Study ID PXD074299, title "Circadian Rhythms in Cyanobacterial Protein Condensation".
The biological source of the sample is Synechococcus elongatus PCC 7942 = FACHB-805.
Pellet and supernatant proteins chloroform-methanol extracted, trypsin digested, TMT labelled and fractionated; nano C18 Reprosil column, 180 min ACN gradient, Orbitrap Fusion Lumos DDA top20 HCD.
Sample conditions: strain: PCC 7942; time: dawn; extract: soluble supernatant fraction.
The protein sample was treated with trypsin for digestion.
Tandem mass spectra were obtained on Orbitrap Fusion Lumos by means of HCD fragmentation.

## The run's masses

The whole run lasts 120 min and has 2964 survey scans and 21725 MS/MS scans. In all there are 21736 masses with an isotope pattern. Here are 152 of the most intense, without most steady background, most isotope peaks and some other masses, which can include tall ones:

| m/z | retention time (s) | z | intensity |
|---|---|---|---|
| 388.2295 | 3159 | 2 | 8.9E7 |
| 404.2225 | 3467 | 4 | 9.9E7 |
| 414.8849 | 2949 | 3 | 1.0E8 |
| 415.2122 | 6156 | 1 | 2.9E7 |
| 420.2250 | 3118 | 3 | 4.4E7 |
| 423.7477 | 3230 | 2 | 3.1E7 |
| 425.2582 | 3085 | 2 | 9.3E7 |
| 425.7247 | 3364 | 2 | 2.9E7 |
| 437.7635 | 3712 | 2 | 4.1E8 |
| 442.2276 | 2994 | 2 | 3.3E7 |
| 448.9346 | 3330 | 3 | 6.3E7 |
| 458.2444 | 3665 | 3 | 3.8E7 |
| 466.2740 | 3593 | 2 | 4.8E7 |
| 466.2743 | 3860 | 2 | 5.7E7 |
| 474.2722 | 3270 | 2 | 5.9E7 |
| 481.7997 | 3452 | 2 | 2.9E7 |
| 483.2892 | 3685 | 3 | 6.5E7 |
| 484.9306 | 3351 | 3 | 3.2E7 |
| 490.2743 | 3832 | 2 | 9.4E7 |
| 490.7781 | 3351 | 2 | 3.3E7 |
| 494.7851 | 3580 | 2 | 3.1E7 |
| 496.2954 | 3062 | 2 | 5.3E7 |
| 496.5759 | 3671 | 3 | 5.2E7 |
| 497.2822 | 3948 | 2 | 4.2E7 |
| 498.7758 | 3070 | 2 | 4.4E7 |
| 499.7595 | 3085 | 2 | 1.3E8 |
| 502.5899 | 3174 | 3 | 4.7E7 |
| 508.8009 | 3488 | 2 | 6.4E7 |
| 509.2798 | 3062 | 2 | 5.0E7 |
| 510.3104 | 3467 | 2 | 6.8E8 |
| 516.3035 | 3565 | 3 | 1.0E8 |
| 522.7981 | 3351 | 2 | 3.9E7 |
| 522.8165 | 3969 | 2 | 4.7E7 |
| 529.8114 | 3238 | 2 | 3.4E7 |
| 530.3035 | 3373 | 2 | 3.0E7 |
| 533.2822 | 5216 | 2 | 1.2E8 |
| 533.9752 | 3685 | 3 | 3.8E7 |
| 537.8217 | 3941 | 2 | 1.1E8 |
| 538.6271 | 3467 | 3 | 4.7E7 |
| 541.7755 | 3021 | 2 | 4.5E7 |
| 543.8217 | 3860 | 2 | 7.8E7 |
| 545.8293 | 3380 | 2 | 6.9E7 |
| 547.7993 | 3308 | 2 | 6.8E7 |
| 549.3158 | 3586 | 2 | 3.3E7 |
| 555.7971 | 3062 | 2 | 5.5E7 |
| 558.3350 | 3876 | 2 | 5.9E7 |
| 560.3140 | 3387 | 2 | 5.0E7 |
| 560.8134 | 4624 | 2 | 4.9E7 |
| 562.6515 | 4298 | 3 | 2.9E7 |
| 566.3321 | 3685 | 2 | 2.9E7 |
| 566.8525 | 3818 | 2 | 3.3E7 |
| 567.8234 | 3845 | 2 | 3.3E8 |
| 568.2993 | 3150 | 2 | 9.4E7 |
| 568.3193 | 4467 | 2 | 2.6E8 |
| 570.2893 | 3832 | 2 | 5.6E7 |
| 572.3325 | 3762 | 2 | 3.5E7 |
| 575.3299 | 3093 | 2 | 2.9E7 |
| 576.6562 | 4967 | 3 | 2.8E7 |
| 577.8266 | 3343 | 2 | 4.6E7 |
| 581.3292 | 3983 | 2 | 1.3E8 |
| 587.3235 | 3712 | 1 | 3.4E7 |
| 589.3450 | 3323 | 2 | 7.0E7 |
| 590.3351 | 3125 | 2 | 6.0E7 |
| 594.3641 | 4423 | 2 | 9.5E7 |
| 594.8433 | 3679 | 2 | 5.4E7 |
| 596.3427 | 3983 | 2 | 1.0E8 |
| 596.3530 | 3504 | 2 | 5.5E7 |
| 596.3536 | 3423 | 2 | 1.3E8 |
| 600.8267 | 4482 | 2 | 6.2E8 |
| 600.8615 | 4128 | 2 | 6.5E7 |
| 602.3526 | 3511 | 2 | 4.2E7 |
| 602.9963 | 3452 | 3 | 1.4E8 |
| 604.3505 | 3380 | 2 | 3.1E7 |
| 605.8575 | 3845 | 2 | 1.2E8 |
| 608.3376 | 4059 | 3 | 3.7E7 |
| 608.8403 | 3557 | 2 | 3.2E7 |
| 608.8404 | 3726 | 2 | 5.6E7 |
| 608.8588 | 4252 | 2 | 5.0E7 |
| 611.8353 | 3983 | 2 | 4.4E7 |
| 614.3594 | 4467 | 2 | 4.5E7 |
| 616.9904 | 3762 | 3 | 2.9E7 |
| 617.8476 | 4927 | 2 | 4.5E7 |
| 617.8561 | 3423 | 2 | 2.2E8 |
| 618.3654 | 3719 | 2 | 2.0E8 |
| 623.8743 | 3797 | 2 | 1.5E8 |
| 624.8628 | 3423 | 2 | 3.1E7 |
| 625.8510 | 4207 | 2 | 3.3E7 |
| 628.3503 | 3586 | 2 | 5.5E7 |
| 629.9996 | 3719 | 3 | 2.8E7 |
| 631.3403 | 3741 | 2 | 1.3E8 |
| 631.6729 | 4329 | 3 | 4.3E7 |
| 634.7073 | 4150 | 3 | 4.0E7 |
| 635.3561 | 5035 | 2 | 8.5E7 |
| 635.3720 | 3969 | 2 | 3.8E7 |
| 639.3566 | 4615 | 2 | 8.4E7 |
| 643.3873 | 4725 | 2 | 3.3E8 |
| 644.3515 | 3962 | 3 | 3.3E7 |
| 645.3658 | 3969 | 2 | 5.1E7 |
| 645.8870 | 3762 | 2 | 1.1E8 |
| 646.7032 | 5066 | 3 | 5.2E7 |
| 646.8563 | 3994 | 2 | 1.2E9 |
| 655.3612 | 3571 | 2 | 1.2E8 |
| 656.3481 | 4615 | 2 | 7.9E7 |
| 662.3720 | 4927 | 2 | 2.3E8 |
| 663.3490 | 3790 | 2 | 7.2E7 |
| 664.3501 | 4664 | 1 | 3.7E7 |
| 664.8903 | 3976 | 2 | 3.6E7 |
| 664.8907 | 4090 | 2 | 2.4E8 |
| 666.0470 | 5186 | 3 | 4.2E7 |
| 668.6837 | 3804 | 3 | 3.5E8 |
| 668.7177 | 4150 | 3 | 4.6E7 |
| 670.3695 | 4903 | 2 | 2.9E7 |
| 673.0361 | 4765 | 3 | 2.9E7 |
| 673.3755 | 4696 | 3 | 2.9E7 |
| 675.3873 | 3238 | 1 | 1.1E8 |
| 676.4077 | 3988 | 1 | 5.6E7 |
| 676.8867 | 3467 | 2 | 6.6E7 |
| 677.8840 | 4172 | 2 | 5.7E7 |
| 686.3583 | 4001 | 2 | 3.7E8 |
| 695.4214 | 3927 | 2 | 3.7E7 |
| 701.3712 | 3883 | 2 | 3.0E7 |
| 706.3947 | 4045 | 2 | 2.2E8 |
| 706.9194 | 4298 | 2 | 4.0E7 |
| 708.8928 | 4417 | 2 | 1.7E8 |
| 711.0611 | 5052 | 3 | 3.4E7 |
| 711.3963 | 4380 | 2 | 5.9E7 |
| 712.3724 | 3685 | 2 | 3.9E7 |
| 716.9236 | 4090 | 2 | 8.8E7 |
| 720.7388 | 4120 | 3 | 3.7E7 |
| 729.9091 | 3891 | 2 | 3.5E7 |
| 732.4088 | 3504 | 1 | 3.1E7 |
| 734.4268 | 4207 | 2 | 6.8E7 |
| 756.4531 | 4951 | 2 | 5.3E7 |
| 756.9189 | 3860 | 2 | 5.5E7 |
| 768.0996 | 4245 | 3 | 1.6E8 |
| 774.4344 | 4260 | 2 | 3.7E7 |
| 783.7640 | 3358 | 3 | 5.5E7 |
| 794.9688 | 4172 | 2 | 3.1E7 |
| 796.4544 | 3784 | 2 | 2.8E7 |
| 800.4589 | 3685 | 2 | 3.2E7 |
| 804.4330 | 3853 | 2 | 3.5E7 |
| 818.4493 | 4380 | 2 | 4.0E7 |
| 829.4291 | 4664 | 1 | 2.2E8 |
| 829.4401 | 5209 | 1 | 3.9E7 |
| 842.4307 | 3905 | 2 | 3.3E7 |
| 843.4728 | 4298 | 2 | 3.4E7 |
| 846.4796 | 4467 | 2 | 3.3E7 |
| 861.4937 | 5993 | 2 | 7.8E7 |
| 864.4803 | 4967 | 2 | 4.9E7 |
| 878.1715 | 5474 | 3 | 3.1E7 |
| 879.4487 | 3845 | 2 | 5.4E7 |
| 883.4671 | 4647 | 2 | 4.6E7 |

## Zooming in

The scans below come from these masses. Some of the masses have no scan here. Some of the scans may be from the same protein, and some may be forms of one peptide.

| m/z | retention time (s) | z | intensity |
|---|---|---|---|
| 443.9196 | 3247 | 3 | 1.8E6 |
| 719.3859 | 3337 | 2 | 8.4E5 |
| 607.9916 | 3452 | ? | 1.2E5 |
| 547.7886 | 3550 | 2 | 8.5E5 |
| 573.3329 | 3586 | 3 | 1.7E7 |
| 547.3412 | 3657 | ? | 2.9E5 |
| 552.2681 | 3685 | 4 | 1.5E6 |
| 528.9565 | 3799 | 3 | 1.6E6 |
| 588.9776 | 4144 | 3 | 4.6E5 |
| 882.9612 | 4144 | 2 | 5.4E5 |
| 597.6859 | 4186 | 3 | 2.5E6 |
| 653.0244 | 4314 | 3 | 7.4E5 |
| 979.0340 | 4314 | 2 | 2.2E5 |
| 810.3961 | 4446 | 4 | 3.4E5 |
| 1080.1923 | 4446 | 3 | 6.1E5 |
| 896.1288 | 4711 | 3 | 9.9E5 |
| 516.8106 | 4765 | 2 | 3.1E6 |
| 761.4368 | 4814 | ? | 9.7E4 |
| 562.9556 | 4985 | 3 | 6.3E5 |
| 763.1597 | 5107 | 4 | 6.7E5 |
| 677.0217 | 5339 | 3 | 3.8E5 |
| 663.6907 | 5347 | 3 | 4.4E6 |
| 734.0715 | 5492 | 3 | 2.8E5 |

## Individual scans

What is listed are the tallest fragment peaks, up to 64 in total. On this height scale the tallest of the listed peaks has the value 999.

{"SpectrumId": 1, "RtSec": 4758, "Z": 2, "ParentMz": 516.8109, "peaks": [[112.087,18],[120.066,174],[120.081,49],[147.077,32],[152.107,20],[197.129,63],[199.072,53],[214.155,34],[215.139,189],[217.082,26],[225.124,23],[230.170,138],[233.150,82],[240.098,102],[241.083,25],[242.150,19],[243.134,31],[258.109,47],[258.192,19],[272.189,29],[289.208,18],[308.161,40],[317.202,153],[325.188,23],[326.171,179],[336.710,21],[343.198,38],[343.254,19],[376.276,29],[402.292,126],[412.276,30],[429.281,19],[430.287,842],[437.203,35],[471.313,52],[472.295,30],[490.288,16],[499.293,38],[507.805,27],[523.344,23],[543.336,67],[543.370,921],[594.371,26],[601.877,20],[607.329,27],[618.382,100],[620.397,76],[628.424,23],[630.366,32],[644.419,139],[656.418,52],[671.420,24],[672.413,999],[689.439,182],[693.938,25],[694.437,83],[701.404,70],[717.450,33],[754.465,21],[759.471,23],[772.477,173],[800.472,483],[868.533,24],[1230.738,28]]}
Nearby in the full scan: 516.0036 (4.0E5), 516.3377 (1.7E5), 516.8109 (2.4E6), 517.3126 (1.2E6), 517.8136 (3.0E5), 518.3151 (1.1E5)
Proposed peptide: (+229.16)-SLIEQLT
P(correct): 0.50
Could also be: (+229.16)-SLLEQLT (0.50)
Ions assigned, taking the likeliest candidate: b(4) 672.41, b(3) 543.37, b(2) 430.29, b(5) 800.47, y(2)-H2O 215.14, y(1) 120.07, a(5) 772.48, b(1) 317.20, a(4) 644.42, intact tag 230.17, a(2) 402.29, EQ-H2O internal 240.10, y(2) 233.15, EQ internal 258.11, y(3)-H2O 343.20, QL-CO internal 214.16, IE internal 243.13, b(2)-H2O 412.28, p-H2O 2+ 507.81, IE-H2O internal 225.12, QL internal 242.15, a(1) 289.21

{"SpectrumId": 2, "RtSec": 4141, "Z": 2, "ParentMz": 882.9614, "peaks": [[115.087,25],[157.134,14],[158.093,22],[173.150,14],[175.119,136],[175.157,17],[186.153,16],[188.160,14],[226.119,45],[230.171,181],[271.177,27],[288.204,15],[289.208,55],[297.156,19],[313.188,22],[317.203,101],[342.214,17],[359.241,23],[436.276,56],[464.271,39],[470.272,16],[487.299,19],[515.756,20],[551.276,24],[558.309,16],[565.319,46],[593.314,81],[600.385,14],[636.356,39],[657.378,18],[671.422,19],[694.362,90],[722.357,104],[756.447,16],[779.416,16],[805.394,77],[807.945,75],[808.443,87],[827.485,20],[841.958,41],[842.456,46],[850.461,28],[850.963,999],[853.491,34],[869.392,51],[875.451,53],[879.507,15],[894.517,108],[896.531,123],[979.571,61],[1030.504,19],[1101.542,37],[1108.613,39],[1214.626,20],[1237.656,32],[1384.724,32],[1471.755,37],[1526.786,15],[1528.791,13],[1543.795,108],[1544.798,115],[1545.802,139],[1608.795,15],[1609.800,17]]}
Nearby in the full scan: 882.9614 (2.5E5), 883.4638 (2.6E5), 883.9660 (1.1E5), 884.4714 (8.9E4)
Proposed peptide: (+229.16)-SFEEM(+15.99)PQAIQALR
P(correct): 0.99
Ions assigned: p-CH4SO 2+ 850.96, intact tag 230.17, y(1) 175.12, y(8) 896.53, b(4) 722.36, b(1) 317.20, a(4) 694.36, b(3) 593.31, b(5)-CH4SO 805.39, y(9)-CH4SO 979.57, a(2) 436.28, a(1) 289.21, b(5) 869.39, a(3) 565.32, y(10)-CH4SO 1108.61, b(2) 464.27, b(8)-CH4SO 1101.54, y(12)-CH4SO 1384.72, y(11)-CH4SO 1237.66, y(2)-NH3 271.18, y(3) 359.24, QAI internal 313.19, y(1)-NH3 158.09, b(9)-CH4SO 1214.63, y(4) 487.30, PQA internal 297.16, y(6) 671.42, b(7)-CH4SO 1030.50, y(3)-NH3 342.21, y(4)-NH3 470.27, y(2) 288.20, y(8)-NH3 879.51, y(5) 600.39

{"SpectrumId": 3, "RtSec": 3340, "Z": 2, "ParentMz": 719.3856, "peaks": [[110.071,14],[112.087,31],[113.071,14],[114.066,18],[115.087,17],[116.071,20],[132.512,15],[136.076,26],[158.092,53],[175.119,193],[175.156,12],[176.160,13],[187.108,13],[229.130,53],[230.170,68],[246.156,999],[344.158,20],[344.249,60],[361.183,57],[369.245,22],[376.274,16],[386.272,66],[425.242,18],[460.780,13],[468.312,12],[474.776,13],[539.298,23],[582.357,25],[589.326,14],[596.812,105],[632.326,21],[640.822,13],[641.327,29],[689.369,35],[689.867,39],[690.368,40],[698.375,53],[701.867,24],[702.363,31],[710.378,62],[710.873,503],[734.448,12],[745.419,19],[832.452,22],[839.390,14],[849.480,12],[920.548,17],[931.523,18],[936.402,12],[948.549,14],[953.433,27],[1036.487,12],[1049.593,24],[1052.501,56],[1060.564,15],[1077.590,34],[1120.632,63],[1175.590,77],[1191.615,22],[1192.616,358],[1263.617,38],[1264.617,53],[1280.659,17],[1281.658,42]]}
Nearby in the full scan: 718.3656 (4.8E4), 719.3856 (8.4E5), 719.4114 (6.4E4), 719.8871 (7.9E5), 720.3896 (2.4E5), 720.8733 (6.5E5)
Proposed peptide: (+229.16)-RVNYSVEDAR
P(correct): 0.99
Ions assigned: y(2) 246.16, p-NH3 2+ 710.87, b(8) 1192.62, y(1) 175.12, b(8) 2+ 596.81, b(8)-NH3 1175.59, intact tag 230.17, b(1) 386.27, p-H2O 2+ 710.38, y(3) 361.18, y(9) 1052.50, y(2)-NH3 229.13, y(1)-NH3 158.09, b(7) 1077.59, immonium R-NH3 112.09, y(8) 953.43, immonium Y 136.08, b(3)-NH3 582.36, a(7) 1049.59, b(7) 2+ 539.30, b(5)-NH3 832.45, b(9) 2+ 632.33, y(3)-NH3 344.16, b(4)-NH3 745.42, b(6)-NH3 931.52, b(5) 2+ 425.24, a(6) 920.55, b(7)-NH3 1060.56, y(7) 839.39, b(6) 948.55, b(6) 2+ 474.78, SV internal 187.11, b(5) 849.48, y(8)-NH3 936.40, b(2)-NH3 468.31

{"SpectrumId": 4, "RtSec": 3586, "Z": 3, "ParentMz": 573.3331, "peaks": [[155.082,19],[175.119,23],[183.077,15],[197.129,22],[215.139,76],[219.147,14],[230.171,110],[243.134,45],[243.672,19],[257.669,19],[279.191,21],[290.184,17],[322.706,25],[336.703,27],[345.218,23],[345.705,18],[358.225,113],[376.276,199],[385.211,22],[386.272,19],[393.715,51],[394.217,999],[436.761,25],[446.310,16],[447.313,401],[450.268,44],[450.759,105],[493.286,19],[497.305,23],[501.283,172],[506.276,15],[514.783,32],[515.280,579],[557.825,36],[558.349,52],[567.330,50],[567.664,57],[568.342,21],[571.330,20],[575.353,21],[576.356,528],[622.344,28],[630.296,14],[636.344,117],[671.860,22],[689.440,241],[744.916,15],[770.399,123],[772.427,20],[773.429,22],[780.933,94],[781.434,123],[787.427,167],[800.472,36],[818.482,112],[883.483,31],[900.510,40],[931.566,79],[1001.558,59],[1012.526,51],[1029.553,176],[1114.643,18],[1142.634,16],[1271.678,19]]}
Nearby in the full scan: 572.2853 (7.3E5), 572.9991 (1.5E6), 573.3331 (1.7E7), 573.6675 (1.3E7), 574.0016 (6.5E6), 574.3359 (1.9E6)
Proposed peptide: (+229.16)-RQASDIEIEAK(+229.16)
P(correct): 0.99
Ions assigned: b(5) 2+ 394.22, b(7) 2+ 515.28, y(3) 576.36, y(2) 447.31, y(4) 689.44, y(1) 376.28, b(7) 1029.55, b(5) 787.43, b(5)-NH3 770.40, b(9) 2+ 636.34, y(5) 818.48, intact tag 230.17, b(6) 2+ 450.76, y(6) 931.57, IE-CO internal 215.14, a(7) 1001.56, y(3)-H2O 558.35, b(7)-NH3 1012.53, IE internal 243.13, b(6) 900.51, y(5)-H2O 800.47, b(6)-NH3 883.48, b(4) 2+ 336.70, b(2)-NH3 497.31, b(5)-H2O 2+ 385.21, b(10) 2+ 671.86, b(3)-NH3 568.34, b(2) 2+ 257.67, b(1) 386.27, b(9) 1271.68, a(8) 1114.64, b(8) 1142.63, b(7)-H2O 2+ 506.28

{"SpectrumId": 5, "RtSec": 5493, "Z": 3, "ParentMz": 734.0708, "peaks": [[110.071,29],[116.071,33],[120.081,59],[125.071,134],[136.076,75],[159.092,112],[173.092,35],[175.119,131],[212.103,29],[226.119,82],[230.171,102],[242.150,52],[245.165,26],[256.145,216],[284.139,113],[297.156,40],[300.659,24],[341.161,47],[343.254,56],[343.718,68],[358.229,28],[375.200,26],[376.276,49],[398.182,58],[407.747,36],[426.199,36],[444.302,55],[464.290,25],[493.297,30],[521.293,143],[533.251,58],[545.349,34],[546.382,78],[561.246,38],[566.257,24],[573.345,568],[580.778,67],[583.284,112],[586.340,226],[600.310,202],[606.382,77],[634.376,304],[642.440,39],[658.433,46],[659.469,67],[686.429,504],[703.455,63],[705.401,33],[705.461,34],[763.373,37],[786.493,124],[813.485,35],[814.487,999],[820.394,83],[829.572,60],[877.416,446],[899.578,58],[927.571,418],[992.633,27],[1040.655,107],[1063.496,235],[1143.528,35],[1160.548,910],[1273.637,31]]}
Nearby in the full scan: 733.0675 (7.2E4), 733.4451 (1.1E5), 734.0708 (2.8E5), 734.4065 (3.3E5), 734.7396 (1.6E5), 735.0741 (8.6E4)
Proposed peptide: (+229.16)-LTELQLLPWGGYPQAER
P(correct): 0.99
Ions assigned: b(5) 814.49, y(10) 1160.55, b(3) 573.35, b(4) 686.43, y(8) 877.42, b(6) 927.57, y(9) 1063.50, PW-CO internal 256.15, y(5) 600.31, y(1) 175.12, a(5) 786.49, PW internal 284.14, y(5)-NH3 583.28, immonium W 159.09, b(7) 1040.66, intact tag 230.17, y(7) 820.39, PQ internal 226.12, immonium Y 136.08, y(10) 2+ 580.78, PWGG internal 398.18, a(6) 899.58, b(1) 343.25, b(2) 444.30, LQ internal 242.15, PWG internal 341.16, a(4) 658.43, PQA internal 297.16, PWGGY internal 561.25, y(6) 763.37, PQAE internal 426.20, y(10)-NH3 1143.53, a(3) 545.35, y(11) 1273.64, y(3) 375.20, y(5) 2+ 300.66

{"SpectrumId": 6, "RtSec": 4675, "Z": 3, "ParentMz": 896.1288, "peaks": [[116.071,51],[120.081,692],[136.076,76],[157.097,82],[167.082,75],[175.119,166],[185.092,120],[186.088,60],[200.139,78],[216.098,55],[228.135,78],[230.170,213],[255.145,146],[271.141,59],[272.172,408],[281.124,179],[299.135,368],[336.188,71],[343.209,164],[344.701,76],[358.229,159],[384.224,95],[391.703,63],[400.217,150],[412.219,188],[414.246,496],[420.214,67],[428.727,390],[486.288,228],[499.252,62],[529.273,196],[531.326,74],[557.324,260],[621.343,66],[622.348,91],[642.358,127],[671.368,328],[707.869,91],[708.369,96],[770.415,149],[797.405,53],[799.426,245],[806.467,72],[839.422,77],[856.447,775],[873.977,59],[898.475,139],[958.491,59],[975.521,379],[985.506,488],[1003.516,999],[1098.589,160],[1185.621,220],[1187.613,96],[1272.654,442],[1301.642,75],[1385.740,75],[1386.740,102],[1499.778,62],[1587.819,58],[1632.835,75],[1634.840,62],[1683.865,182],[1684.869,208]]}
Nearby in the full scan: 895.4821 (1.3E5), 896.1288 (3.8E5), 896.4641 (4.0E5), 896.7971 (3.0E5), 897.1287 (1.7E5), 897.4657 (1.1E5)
Proposed peptide: (+229.16)-QQANQGFPSNLSSLSQQLDAAPR
P(correct): 0.99
Ions assigned: b(7) 1003.52, b(6) 856.45, immonium F 120.08, y(4) 414.25, y(9) 985.51, y(12) 1272.65, y(2) 272.17, a(7) 975.52, PSN internal 299.14, b(4) 671.37, b(3) 557.32, b(5) 799.43, b(2) 486.29, y(11) 1185.62, intact tag 230.17, y(16) M+1 1684.87, y(5) 529.27, PSNL internal 412.22, y(16) 1683.87, PSN-H2O internal 281.12, y(1) 175.12, y(3) 343.21, y(10) 1098.59, b(1) 358.23, y(7) 770.42, y(2)-NH3 255.15, y(8) 898.48, y(6) 642.36, PS internal 185.09, y(13) M+1 1386.74, PS-CO internal 157.10, NL-CO internal 200.14, NL internal 228.14, b(6)-NH3 839.42, b(10) 1301.64, y(13) 1385.74, PS-H2O internal 167.08, y(14) 1499.78, PSNLS internal 499.25, AN internal 186.09, SQ internal 216.10

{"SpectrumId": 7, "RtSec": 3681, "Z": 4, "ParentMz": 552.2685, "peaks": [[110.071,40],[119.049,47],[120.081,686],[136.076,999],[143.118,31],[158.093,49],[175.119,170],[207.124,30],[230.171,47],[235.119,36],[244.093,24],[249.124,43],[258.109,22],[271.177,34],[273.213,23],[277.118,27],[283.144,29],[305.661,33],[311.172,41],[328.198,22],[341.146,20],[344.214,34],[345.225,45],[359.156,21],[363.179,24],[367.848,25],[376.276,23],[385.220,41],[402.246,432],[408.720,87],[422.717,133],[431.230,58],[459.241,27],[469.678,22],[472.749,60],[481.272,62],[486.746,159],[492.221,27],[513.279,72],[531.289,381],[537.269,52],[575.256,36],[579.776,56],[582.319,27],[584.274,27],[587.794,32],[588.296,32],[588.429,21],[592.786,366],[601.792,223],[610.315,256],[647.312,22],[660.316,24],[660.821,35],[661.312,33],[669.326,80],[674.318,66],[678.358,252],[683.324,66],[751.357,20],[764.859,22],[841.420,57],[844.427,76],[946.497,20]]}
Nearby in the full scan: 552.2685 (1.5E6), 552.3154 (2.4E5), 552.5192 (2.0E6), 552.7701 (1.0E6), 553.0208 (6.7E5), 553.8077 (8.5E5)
Proposed peptide: (+229.16)-NHEPHQETYYFEGGIR
P(correct): 0.99
Ions assigned: immonium Y 136.08, immonium F 120.08, y(4) 402.25, y(5) 531.29, b(8)-H2O 2+ 592.79, b(3) 610.32, y(6) 678.36, b(8) 2+ 601.79, y(1) 175.12, b(6) 2+ 486.75, b(5) 2+ 422.72, b(5) 844.43, y(5)-H2O 513.28, b(9)-H2O 2+ 674.32, b(9) 2+ 683.32, b(2) 481.27, y(7) 841.42, y(1)-NH3 158.09, intact tag 230.17, y(3) 345.23, FE-CO internal 249.12, y(4)-NH3 385.22, immonium H 110.07, PH internal 235.12, TYYF internal 575.26, b(1) 344.21, y(2)-NH3 271.18, b(3) 2+ 305.66, PH-CO internal 207.12, a(3) 582.32, EPHQ internal 492.22, FE internal 277.12, b(7) 3+ 367.85, PHQ internal 363.18, EGG internal 244.09, y(3)-NH3 328.20, b(10) 2+ 764.86, QE internal 258.11, QET internal 359.16, QET-H2O internal 341.15

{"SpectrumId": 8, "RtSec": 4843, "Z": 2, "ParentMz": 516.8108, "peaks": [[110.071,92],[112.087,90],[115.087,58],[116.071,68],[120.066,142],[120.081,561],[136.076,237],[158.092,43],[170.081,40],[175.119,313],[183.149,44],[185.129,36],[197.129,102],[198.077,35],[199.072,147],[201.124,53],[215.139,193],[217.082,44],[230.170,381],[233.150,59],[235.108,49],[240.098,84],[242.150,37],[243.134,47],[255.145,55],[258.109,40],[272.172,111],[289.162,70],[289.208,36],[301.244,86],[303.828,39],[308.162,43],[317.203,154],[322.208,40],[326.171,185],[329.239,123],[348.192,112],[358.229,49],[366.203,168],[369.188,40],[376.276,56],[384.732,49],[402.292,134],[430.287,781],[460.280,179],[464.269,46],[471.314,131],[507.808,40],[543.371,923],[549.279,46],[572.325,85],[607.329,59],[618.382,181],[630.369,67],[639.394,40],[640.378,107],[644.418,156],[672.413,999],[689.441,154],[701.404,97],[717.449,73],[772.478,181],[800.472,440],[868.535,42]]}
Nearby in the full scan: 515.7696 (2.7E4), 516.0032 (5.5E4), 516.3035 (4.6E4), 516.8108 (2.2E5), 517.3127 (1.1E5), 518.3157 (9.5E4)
Proposed peptide: (+229.16)-SLIEQLT
P(correct): 0.50
Could also be: (+229.16)-SLLEQLT (0.50)
Ions assigned, taking the likeliest candidate: b(4) 672.41, b(3) 543.37, b(2) 430.29, b(5) 800.47, intact tag 230.17, y(2)-H2O 215.14, a(5) 772.48, a(4) 644.42, b(1) 317.20, y(1) 120.07, a(2) 402.29, EQ-H2O internal 240.10, y(2) 233.15, IE internal 243.13, EQ internal 258.11, p-H2O 2+ 507.81, QL internal 242.15, a(1) 289.21

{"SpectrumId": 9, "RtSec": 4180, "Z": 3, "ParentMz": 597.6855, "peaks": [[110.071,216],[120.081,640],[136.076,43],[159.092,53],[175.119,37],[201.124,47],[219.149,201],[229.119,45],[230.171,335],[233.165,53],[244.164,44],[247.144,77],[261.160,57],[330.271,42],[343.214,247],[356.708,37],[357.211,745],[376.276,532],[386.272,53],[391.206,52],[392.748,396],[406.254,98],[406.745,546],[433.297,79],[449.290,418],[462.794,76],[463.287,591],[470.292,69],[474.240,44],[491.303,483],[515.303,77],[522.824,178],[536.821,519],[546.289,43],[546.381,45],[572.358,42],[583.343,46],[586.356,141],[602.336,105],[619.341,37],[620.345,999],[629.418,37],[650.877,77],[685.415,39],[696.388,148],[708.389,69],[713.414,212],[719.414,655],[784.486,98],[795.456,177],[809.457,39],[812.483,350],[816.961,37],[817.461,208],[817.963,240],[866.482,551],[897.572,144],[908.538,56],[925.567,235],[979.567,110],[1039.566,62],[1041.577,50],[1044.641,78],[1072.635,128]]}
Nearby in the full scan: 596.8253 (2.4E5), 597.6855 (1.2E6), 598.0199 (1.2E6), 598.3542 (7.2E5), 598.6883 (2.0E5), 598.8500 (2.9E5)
Proposed peptide: (+229.16)-RTPEVIFVEDK(+229.16)
P(correct): 0.99
Ions assigned: y(3) 620.35, b(4) 2+ 357.21, y(4) 719.41, immonium F 120.08, b(6) 2+ 463.29, y(5) 866.48, b(5) 2+ 406.75, y(1) 376.28, b(7) 2+ 536.82, y(2) 491.30, b(5) 812.48, intact tag 230.17, b(6) 925.57, b(4) 713.41, FV-CO internal 219.15, b(5)-NH3 795.46, b(4)-NH3 696.39, a(6) 897.57, b(8) 2+ 586.36, b(7) 1072.64, y(6) 979.57, y(3)-H2O 602.34, a(5) 784.49, a(7) 1044.64, b(9) 2+ 650.88, FV internal 247.14, b(10) 2+ 708.39, b(2)-NH3 470.29, IF internal 261.16, b(6)-NH3 908.54, b(1) 386.27, IF-CO internal 233.17, EV-CO internal 201.12, EV internal 229.12, b(2) 2+ 244.16, a(4) 685.42

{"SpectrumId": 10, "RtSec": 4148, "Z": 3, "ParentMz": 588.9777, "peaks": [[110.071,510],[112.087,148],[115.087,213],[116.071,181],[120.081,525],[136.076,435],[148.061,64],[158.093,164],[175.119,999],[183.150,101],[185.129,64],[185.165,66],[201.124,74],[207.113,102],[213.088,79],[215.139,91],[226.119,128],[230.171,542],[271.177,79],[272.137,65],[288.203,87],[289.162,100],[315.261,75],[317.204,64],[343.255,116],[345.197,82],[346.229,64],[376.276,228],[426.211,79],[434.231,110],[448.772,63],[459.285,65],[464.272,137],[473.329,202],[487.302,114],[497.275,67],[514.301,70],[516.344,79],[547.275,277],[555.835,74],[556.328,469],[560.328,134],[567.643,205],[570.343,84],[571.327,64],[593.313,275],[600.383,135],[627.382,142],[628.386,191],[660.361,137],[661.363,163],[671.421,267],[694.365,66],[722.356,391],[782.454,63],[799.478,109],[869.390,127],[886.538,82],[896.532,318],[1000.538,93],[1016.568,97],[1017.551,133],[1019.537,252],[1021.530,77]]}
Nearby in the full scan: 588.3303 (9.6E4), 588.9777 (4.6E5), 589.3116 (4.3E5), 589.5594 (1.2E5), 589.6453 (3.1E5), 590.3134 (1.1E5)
The same neutral mass as scan 2, in a different charge state and at about the same time. Shared peaks include that scan's b(4), b(5), y(1), y(2), y(4), y(5), y(6) and y(8).
Proposed peptide: (+229.16)-SFEEM(+15.99)PQAIQALR
P(correct): 0.99
Ions assigned: y(1) 175.12, intact tag 230.17, immonium F 120.08, b(4) 722.36, y(8) 896.53, b(3) 593.31, y(6) 671.42, p-CH4SO 3+ 567.64, y(1)-NH3 158.09, immonium R-NH3 112.09, b(2) 464.27, y(5) 600.38, b(5) 869.39, y(4) 487.30, y(7) 799.48, y(2) 288.20, y(2)-NH3 271.18, a(4) 694.37, b(1) 317.20, y(8) 2+ 448.77, y(7)-NH3 782.45

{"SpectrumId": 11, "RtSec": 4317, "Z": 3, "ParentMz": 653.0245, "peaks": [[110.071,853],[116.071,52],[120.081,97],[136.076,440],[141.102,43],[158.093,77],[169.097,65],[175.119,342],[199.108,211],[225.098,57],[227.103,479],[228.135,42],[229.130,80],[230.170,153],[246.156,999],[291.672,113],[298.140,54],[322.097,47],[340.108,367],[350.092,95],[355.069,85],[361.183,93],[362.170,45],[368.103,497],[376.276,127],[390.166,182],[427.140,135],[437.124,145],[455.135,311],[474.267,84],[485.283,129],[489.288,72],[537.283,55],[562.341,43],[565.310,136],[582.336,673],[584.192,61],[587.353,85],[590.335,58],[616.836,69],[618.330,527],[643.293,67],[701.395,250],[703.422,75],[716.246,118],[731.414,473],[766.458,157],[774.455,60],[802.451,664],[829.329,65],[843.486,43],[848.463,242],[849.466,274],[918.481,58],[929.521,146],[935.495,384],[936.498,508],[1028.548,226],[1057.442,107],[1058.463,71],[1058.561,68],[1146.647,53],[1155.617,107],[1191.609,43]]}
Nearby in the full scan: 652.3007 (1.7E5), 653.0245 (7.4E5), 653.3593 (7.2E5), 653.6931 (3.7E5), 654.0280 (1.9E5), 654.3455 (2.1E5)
Proposed peptide: (+229.16)-SATELAPEYLAPPVNR
P(correct): 0.99
Ions assigned: y(5) 582.34, b(6) 802.45, b(4) 618.33, b(5) 731.41, immonium Y 136.08, y(1) 175.12, b(8) 1028.55, PEY internal 390.17, y(7) 766.46, intact tag 230.17, y(8) 929.52, y(5)-NH3 565.31, y(4) 485.28, y(5) 2+ 291.67, y(10) 1155.62, y(1)-NH3 158.09, a(5) 703.42, b(3) 489.29, y(9) 1058.56, a(6) 774.46, a(4) 590.34, APE internal 298.14, b(9) 1191.61

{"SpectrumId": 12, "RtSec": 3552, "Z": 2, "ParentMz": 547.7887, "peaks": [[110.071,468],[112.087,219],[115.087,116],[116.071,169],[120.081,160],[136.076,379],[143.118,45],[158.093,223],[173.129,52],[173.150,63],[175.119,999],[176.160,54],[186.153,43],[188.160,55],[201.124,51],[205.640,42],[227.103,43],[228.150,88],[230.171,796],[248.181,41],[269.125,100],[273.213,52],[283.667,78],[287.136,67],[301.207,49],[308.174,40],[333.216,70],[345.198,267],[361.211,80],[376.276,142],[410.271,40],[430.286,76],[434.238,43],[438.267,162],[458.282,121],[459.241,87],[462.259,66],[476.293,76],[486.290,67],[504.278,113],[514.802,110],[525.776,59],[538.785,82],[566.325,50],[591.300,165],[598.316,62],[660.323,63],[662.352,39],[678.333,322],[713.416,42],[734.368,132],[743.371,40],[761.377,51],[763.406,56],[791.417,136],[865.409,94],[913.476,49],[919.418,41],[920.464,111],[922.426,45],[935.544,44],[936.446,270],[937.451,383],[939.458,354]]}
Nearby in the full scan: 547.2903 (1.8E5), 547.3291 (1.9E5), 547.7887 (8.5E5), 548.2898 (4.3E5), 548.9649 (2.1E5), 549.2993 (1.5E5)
Proposed peptide: (+229.16)-MTESLER
P(correct): 0.99
Ions assigned: y(1) 175.12, intact tag 230.17, b(4) 678.33, y(1)-NH3 158.09, immonium R-NH3 112.09, b(3) 591.30, b(5) 791.42, y(6) 734.37, y(4) 504.28, b(6) 920.46, p-H2O 2+ 538.79, b(1) 361.21, a(1) 333.22, y(2)-NH3 287.14, b(2) 462.26, b(4)-H2O 660.32

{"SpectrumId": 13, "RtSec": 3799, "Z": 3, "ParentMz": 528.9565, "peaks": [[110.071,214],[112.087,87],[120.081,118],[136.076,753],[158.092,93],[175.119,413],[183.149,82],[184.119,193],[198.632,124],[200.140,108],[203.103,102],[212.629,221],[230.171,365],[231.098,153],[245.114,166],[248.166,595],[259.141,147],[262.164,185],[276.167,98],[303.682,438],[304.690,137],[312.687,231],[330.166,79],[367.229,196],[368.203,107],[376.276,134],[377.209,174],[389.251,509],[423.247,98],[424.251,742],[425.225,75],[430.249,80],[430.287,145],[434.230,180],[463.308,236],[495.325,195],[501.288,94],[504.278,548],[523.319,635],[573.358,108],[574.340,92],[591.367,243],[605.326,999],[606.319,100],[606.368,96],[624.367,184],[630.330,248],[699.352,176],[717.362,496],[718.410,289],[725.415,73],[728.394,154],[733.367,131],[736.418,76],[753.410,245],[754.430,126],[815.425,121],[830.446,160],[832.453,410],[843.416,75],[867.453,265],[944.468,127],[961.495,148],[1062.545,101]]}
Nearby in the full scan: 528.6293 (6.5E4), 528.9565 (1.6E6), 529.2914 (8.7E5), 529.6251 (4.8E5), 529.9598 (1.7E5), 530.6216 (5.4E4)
Proposed peptide: (+229.16)-HGVTENLTDLTR
P(correct): 0.99
Ions assigned: y(5) 605.33, b(2) 424.25, b(3) 523.32, y(4) 504.28, y(3) 389.25, b(4)-H2O 2+ 303.68, y(1) 175.12, y(7) 832.45, intact tag 230.17, y(6) 718.41, b(6) 867.45, b(5) 753.41, b(4) 2+ 312.69, b(2) 2+ 212.63, immonium H 110.07, b(1) 367.23, a(3) 495.33, b(1) 2+ 184.12, b(3) 2+ 262.16, b(4) 624.37, b(6) 2+ 434.23, b(5) 2+ 377.21, TE internal 231.10, y(8) 961.50, y(2)-NH3 259.14, y(8)-NH3 944.47, y(7)-NH3 815.43, b(5)-H2O 2+ 368.20, TE-CO internal 203.10, y(9) 1062.55, y(5) M+1 606.32, y(2) 276.17, y(1)-NH3 158.09, immonium R-NH3 112.09, VTE internal 330.17, b(6)-H2O 2+ 425.23, a(5) 725.42
Likely co-fragmented peptide: (+229.16)-AEAESLYQSK(+229.16), 3+, precursor 528.63. Ions: y(1) 376.28, b(2) 430.25, y(2) 463.31, b(3) 501.29, y(3) 591.37, b(4) 630.33, b(5) 717.36, y(4) 754.43, b(6) 830.45

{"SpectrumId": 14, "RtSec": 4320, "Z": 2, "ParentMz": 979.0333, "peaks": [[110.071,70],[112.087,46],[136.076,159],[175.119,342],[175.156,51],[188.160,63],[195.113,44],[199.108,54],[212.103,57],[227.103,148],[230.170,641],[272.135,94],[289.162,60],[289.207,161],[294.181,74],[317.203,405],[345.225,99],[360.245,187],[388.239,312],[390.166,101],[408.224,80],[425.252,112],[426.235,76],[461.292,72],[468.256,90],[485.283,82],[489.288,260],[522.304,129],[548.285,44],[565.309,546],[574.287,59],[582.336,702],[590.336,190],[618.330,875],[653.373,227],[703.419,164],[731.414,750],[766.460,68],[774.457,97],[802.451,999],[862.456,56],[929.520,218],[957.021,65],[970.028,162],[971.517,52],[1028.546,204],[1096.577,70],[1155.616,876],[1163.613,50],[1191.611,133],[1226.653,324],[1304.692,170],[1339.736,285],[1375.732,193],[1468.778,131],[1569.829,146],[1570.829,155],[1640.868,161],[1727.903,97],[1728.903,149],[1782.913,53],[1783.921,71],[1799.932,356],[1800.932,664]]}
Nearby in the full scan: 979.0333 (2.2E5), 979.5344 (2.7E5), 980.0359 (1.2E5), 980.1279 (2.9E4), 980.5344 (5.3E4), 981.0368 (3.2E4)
The same neutral mass as scan 11, at another charge and at about the same time. The peaks in common include scan 11's b(8), b(9), y(1), y(4), y(5), y(7), y(8) and y(10).
Proposed peptide: (+229.16)-SATELAPEYLAPPVNR
P(correct): 0.99
Ions assigned: b(6) 802.45, y(10) 1155.62, b(4) 618.33, b(5) 731.41, y(5) 582.34, intact tag 230.17, y(5)-NH3 565.31, b(1) 317.20, y(1) 175.12, y(11) 1226.65, b(2) 388.24, y(12) 1339.74, b(3) 489.29, y(6) 653.37, y(8) 929.52, b(8) 1028.55, b(11) 1375.73, a(4) 590.34, a(2) 360.25, b(10) 1304.69, a(5) 703.42, p-H2O 2+ 970.03, y(15) 1640.87, a(1) 289.21, immonium Y 136.08, b(13) M+1 1570.83, PE internal 227.10, b(13) 1569.83, b(9) 1191.61, y(13) 1468.78, PEY internal 390.17, a(6) 774.46, y(2)-NH3 272.14, y(4)-NH3 468.26, y(4) 485.28, PPVN internal 408.22, PPV internal 294.18, a(3) 461.29, y(7) 766.46, y(2) 289.16, PEYLA internal 574.29, PE-CO internal 199.11, a(9) 1163.61, immonium R-NH3 112.09, PP internal 195.11

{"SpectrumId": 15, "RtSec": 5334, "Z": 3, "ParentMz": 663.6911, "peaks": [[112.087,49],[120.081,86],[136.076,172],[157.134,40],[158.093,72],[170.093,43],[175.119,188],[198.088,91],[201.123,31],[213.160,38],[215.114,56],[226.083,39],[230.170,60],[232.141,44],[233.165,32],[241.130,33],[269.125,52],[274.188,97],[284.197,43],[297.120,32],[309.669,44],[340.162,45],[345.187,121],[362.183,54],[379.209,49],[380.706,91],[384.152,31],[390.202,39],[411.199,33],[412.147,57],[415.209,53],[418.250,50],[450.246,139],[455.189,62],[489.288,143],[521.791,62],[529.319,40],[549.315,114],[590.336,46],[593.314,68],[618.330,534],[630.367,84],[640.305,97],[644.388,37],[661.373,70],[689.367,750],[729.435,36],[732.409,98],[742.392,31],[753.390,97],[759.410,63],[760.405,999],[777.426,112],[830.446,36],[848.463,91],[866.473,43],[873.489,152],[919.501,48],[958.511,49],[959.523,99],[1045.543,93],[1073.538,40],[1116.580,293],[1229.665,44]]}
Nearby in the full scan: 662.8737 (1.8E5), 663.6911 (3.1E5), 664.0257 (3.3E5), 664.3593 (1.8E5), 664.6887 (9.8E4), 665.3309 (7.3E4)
Proposed peptide: not identified

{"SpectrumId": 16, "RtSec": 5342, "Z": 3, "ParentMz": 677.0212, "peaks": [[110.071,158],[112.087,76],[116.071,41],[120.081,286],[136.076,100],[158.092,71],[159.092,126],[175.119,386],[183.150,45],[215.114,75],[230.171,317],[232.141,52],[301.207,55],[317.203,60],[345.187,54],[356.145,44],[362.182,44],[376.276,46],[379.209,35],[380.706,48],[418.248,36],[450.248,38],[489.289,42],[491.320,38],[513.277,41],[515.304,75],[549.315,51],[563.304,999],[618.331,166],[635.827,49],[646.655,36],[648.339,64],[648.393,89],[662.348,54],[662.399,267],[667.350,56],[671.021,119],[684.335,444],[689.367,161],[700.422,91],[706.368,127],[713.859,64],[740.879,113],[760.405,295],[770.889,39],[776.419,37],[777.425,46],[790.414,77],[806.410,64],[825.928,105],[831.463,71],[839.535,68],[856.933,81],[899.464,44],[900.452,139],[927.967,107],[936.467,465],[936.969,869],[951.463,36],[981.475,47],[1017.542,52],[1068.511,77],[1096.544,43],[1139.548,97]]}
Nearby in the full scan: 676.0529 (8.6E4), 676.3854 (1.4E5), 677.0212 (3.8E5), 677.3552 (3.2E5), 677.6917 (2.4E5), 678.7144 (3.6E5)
Proposed peptide: (+229.16)-STAEAAIASGAADLVAFGR plus a sodium ion in place of a proton (+21.982 Da), site not determined
P(correct): 0.90
Ions assigned: y(1) 175.12, intact tag 230.17, b(6) 760.41, immonium F 120.08, y(6) 662.40, b(4) 618.33, b(5) 689.37, y(15) 2+ 706.37, p-H2O 3+ 671.02, y(12)-NH3 1139.55, y(18) 2+ 856.93, y(11)-NH3 1068.51, immonium R-NH3 112.09, y(2)-NH3 215.11, y(1)-NH3 158.09, y(17) 2+ 806.41, b(1) 317.20, y(2) 232.14, y(5) 549.32, y(10)-NH3 981.48, y(3)-NH3 362.18, b(3) 489.29, y(16) 2+ 770.89, y(4) 450.25, b(2) 418.25, y(3) 379.21

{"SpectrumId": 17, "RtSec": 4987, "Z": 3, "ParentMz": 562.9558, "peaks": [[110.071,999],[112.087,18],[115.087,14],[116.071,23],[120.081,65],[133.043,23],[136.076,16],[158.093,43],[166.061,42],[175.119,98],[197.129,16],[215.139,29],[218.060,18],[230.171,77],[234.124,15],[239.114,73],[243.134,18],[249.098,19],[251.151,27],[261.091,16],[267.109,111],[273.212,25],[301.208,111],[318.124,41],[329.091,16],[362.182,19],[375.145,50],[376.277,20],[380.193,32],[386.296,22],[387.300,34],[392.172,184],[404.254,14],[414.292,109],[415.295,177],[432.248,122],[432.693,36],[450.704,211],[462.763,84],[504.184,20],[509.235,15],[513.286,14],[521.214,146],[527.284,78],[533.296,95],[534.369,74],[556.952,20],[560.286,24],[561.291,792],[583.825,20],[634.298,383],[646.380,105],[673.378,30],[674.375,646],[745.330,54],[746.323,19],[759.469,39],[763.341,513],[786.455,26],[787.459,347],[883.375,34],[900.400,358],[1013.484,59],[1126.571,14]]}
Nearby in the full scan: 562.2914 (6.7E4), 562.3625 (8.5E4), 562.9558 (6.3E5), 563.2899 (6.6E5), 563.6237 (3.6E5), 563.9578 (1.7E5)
Proposed peptide: (+229.16)-AMEIIHELEGC(+57.02)R
P(correct): 0.99
Ions assigned: immonium H 110.07, b(3) 561.29, b(4) 674.38, y(6) 763.34, y(5) 634.30, y(7) 900.40, b(5) 787.46, y(7) 2+ 450.70, y(3) 392.17, y(4) 521.21, b(2) 432.25, HE internal 267.11, b(1) 301.21, a(4) 646.38, y(1) 175.12, a(3) 533.30, b(6) 2+ 462.76, b(7) 2+ 527.28, intact tag 230.17, HE-CO internal 239.11, y(8) 1013.48, y(6)-H2O 745.33, y(3)-NH3 375.15, y(1)-NH3 158.09, y(2)-NH3 318.12, a(5) 759.47, y(7)-NH3 883.38, IHE internal 380.19, EI-CO internal 215.14, IH internal 251.15, a(1) 273.21, immonium C(cam) 133.04, y(4)-NH3 504.18, p-H2O 3+ 556.95, b(8) 2+ 583.83, HE-H2O internal 249.10, y(6)-H2O M+1 746.32, IHE-H2O internal 362.18, EI internal 243.13, immonium R-NH3 112.09, GC(+57.02) internal 218.06, ME internal 261.09, HELE internal 509.24, y(9) 1126.57, a(2) 404.25

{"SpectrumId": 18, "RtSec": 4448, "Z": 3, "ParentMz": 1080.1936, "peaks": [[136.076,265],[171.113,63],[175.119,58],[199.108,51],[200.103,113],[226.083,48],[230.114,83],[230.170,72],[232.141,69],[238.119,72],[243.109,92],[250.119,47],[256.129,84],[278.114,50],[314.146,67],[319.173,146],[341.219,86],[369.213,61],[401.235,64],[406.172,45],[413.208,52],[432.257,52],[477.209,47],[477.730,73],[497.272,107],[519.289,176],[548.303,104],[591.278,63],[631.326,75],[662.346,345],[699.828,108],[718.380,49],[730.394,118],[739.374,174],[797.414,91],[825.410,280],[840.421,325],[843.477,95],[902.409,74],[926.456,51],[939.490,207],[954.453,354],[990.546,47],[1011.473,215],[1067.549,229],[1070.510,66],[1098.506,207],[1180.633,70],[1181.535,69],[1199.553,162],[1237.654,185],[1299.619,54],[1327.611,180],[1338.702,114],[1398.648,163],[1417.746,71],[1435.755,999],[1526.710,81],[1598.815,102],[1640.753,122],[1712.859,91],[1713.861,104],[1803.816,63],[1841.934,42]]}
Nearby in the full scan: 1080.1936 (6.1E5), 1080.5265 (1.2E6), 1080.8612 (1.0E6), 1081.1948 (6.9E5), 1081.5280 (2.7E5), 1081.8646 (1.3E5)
Proposed peptide: (+229.16)-GNFNYEGSTQAQNYPTGLQVTGYSISGR
P(correct): 0.99
Ions assigned: y(14) 1435.76, b(6) 954.45, b(4) 662.35, y(8) 840.42, b(5) 825.41, immonium Y 136.08, y(10) 1067.55, b(7) 1011.47, y(9) 939.49, b(8) 1098.51, y(12) 1237.65, b(10) 1327.61, y(5) 519.29, y(7) 739.37, b(11) 1398.65, b(9) 1199.55, y(3) 319.17, b(13) 1640.75, y(13) 1338.70, QA internal 200.10, PTGLQ internal 497.27, b(3) 548.30, y(16) M+1 1713.86, y(15) 1598.82, QN internal 243.11, a(5) 797.41, y(16) 1712.86, LQV internal 341.22, PTG internal 256.13, TQ internal 230.11, b(12) 1526.71, PTG-H2O internal 238.12, intact tag 230.17, y(14)-H2O 1417.75, y(11) 1180.63, y(2) 232.14, b(9)-H2O 1181.54, AQN internal 314.15, a(8) 1070.51, b(2) 401.24, GL internal 171.11, b(14) 1803.82, PTGL internal 369.21, y(1) 175.12, a(10) 1299.62, y(4) 432.26, a(6) 926.46, PT internal 199.11, NY internal 278.11, y(14) 2+ 718.38, AQNY internal 477.21, NY-CO internal 250.12, QNY internal 406.17

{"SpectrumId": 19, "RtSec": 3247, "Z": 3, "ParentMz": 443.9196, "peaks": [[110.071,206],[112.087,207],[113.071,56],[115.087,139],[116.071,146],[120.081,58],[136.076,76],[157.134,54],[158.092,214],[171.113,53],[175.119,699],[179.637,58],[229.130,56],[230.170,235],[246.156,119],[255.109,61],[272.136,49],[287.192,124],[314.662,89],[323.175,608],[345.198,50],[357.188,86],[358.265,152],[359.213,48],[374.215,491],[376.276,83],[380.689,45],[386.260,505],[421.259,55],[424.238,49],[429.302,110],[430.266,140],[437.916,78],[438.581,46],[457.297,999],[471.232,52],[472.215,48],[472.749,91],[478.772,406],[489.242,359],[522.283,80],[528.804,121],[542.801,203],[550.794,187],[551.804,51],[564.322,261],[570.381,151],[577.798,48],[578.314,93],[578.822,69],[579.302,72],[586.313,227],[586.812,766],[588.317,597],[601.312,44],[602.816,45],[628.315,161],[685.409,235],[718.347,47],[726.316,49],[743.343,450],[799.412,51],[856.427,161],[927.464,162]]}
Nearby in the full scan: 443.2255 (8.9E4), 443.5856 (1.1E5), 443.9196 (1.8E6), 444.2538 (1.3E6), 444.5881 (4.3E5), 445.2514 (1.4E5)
Proposed peptide: (+229.16)-GVALDRDQAR
P(correct): 0.99
Ions assigned: b(3) 457.30, y(1) 175.12, y(5) 2+ 323.18, b(2) 386.26, y(3) 374.22, y(6)-NH3 743.34, b(7) 2+ 478.77, y(4) 489.24, intact tag 230.17, b(5) 685.41, y(1)-NH3 158.09, immonium R-NH3 112.09, b(8) 2+ 542.80, y(8)-NH3 927.46, y(7)-NH3 856.43, y(5)-NH3 628.32, a(2) 358.27, b(4) 570.38, b(1) 287.19, y(2) 246.16, a(3) 429.30, y(8) 2+ 472.75, y(5)-NH3 2+ 314.66, y(3)-NH3 357.19, y(9) 2+ 522.28, p-H2O 3+ 437.92, y(2)-NH3 229.13, b(6) 2+ 421.26, VA internal 171.11, y(4)-H2O 471.23, DR internal 272.14, y(4)-NH3 472.22, y(6) 2+ 380.69

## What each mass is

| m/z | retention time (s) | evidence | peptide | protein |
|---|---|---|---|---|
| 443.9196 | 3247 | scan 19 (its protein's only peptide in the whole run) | (+229.16)-GVALDRDQAR | aspartate kinase (Q31PI8) (rests on one peptide) |
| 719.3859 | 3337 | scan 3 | (+229.16)-RVNYSVEDAR | rpoA |
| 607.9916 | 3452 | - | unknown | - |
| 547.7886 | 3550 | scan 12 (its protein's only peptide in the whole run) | (+229.16)-MTESLER | Uncharacterized protein (Q31LZ9) (rests on one peptide) |
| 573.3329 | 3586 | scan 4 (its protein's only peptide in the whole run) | (+229.16)-RQASDIEIEAK(+229.16) | clpP3 (rests on one peptide) |
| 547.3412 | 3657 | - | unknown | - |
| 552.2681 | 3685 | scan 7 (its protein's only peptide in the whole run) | (+229.16)-NHEPHQETYYFEGGIR | DNA gyrase subunit B (Q8GIT7) (rests on one peptide) |
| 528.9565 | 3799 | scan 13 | (+229.16)-HGVTENLTDLTR | Fe2OG dioxygenase domain-containing protein (Q31NP3) |
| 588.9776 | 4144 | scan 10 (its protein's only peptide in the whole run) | (+229.16)-SFEEM(+15.99)PQAIQALR | sepF (rests on one peptide) |
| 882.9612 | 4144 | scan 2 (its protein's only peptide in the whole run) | (+229.16)-SFEEM(+15.99)PQAIQALR | sepF (rests on one peptide) |
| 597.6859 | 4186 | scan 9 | (+229.16)-RTPEVIFVEDK(+229.16) | rbfA |
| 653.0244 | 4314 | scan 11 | (+229.16)-SATELAPEYLAPPVNR | Fe2OG dioxygenase domain-containing protein (Q31NP3) |
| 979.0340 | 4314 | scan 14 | (+229.16)-SATELAPEYLAPPVNR | Fe2OG dioxygenase domain-containing protein (Q31NP3) |
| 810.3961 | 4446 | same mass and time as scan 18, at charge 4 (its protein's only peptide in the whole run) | (+229.16)-GNFNYEGSTQAQNYPTGLQVTGYSISGR | Uncharacterized protein (Q31QR2) (rests on one peptide) |
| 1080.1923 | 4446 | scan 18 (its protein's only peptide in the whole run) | (+229.16)-GNFNYEGSTQAQNYPTGLQVTGYSISGR | Uncharacterized protein (Q31QR2) (rests on one peptide) |
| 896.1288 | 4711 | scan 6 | (+229.16)-QQANQGFPSNLSSLSQQLDAAPR | NADPH-dependent FMN reductase-like domain-containing protein (Q31NG4) |
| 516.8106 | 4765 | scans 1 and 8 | (+229.16)-SLIEQLT (I or L uncertain) | rbfA |
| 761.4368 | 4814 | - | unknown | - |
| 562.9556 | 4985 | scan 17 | (+229.16)-AMEIIHELEGC(+57.02)R | Anthranilate synthase component 1 (Q31PI6) |
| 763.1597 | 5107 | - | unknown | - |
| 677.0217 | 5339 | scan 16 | (+229.16)-STAEAAIASGAADLVAFGR plus a sodium ion in place of a proton (+21.982 Da), site not determined | NADH:flavin oxidoreductases Old Yellow Enzyme family-like (Q31R14) |
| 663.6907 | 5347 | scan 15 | unknown | - |
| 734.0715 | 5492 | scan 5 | (+229.16)-LTELQLLPWGGYPQAER | RNA-binding S4 (Q31N36) |

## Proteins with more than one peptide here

- Scans 1, 8 and 9: 2 peptides of Ribosome-binding factor A (rbfA, Q31RD2). These scans cover residues 89-99 and 109-115 of its 137 residues.
- Scans 11, 13 and 14: 2 peptides of Fe2OG dioxygenase domain-containing protein (Synpcc7942_1296, Q31NP3). These scans cover residues 185-196 and 209-224 of its 231 residues.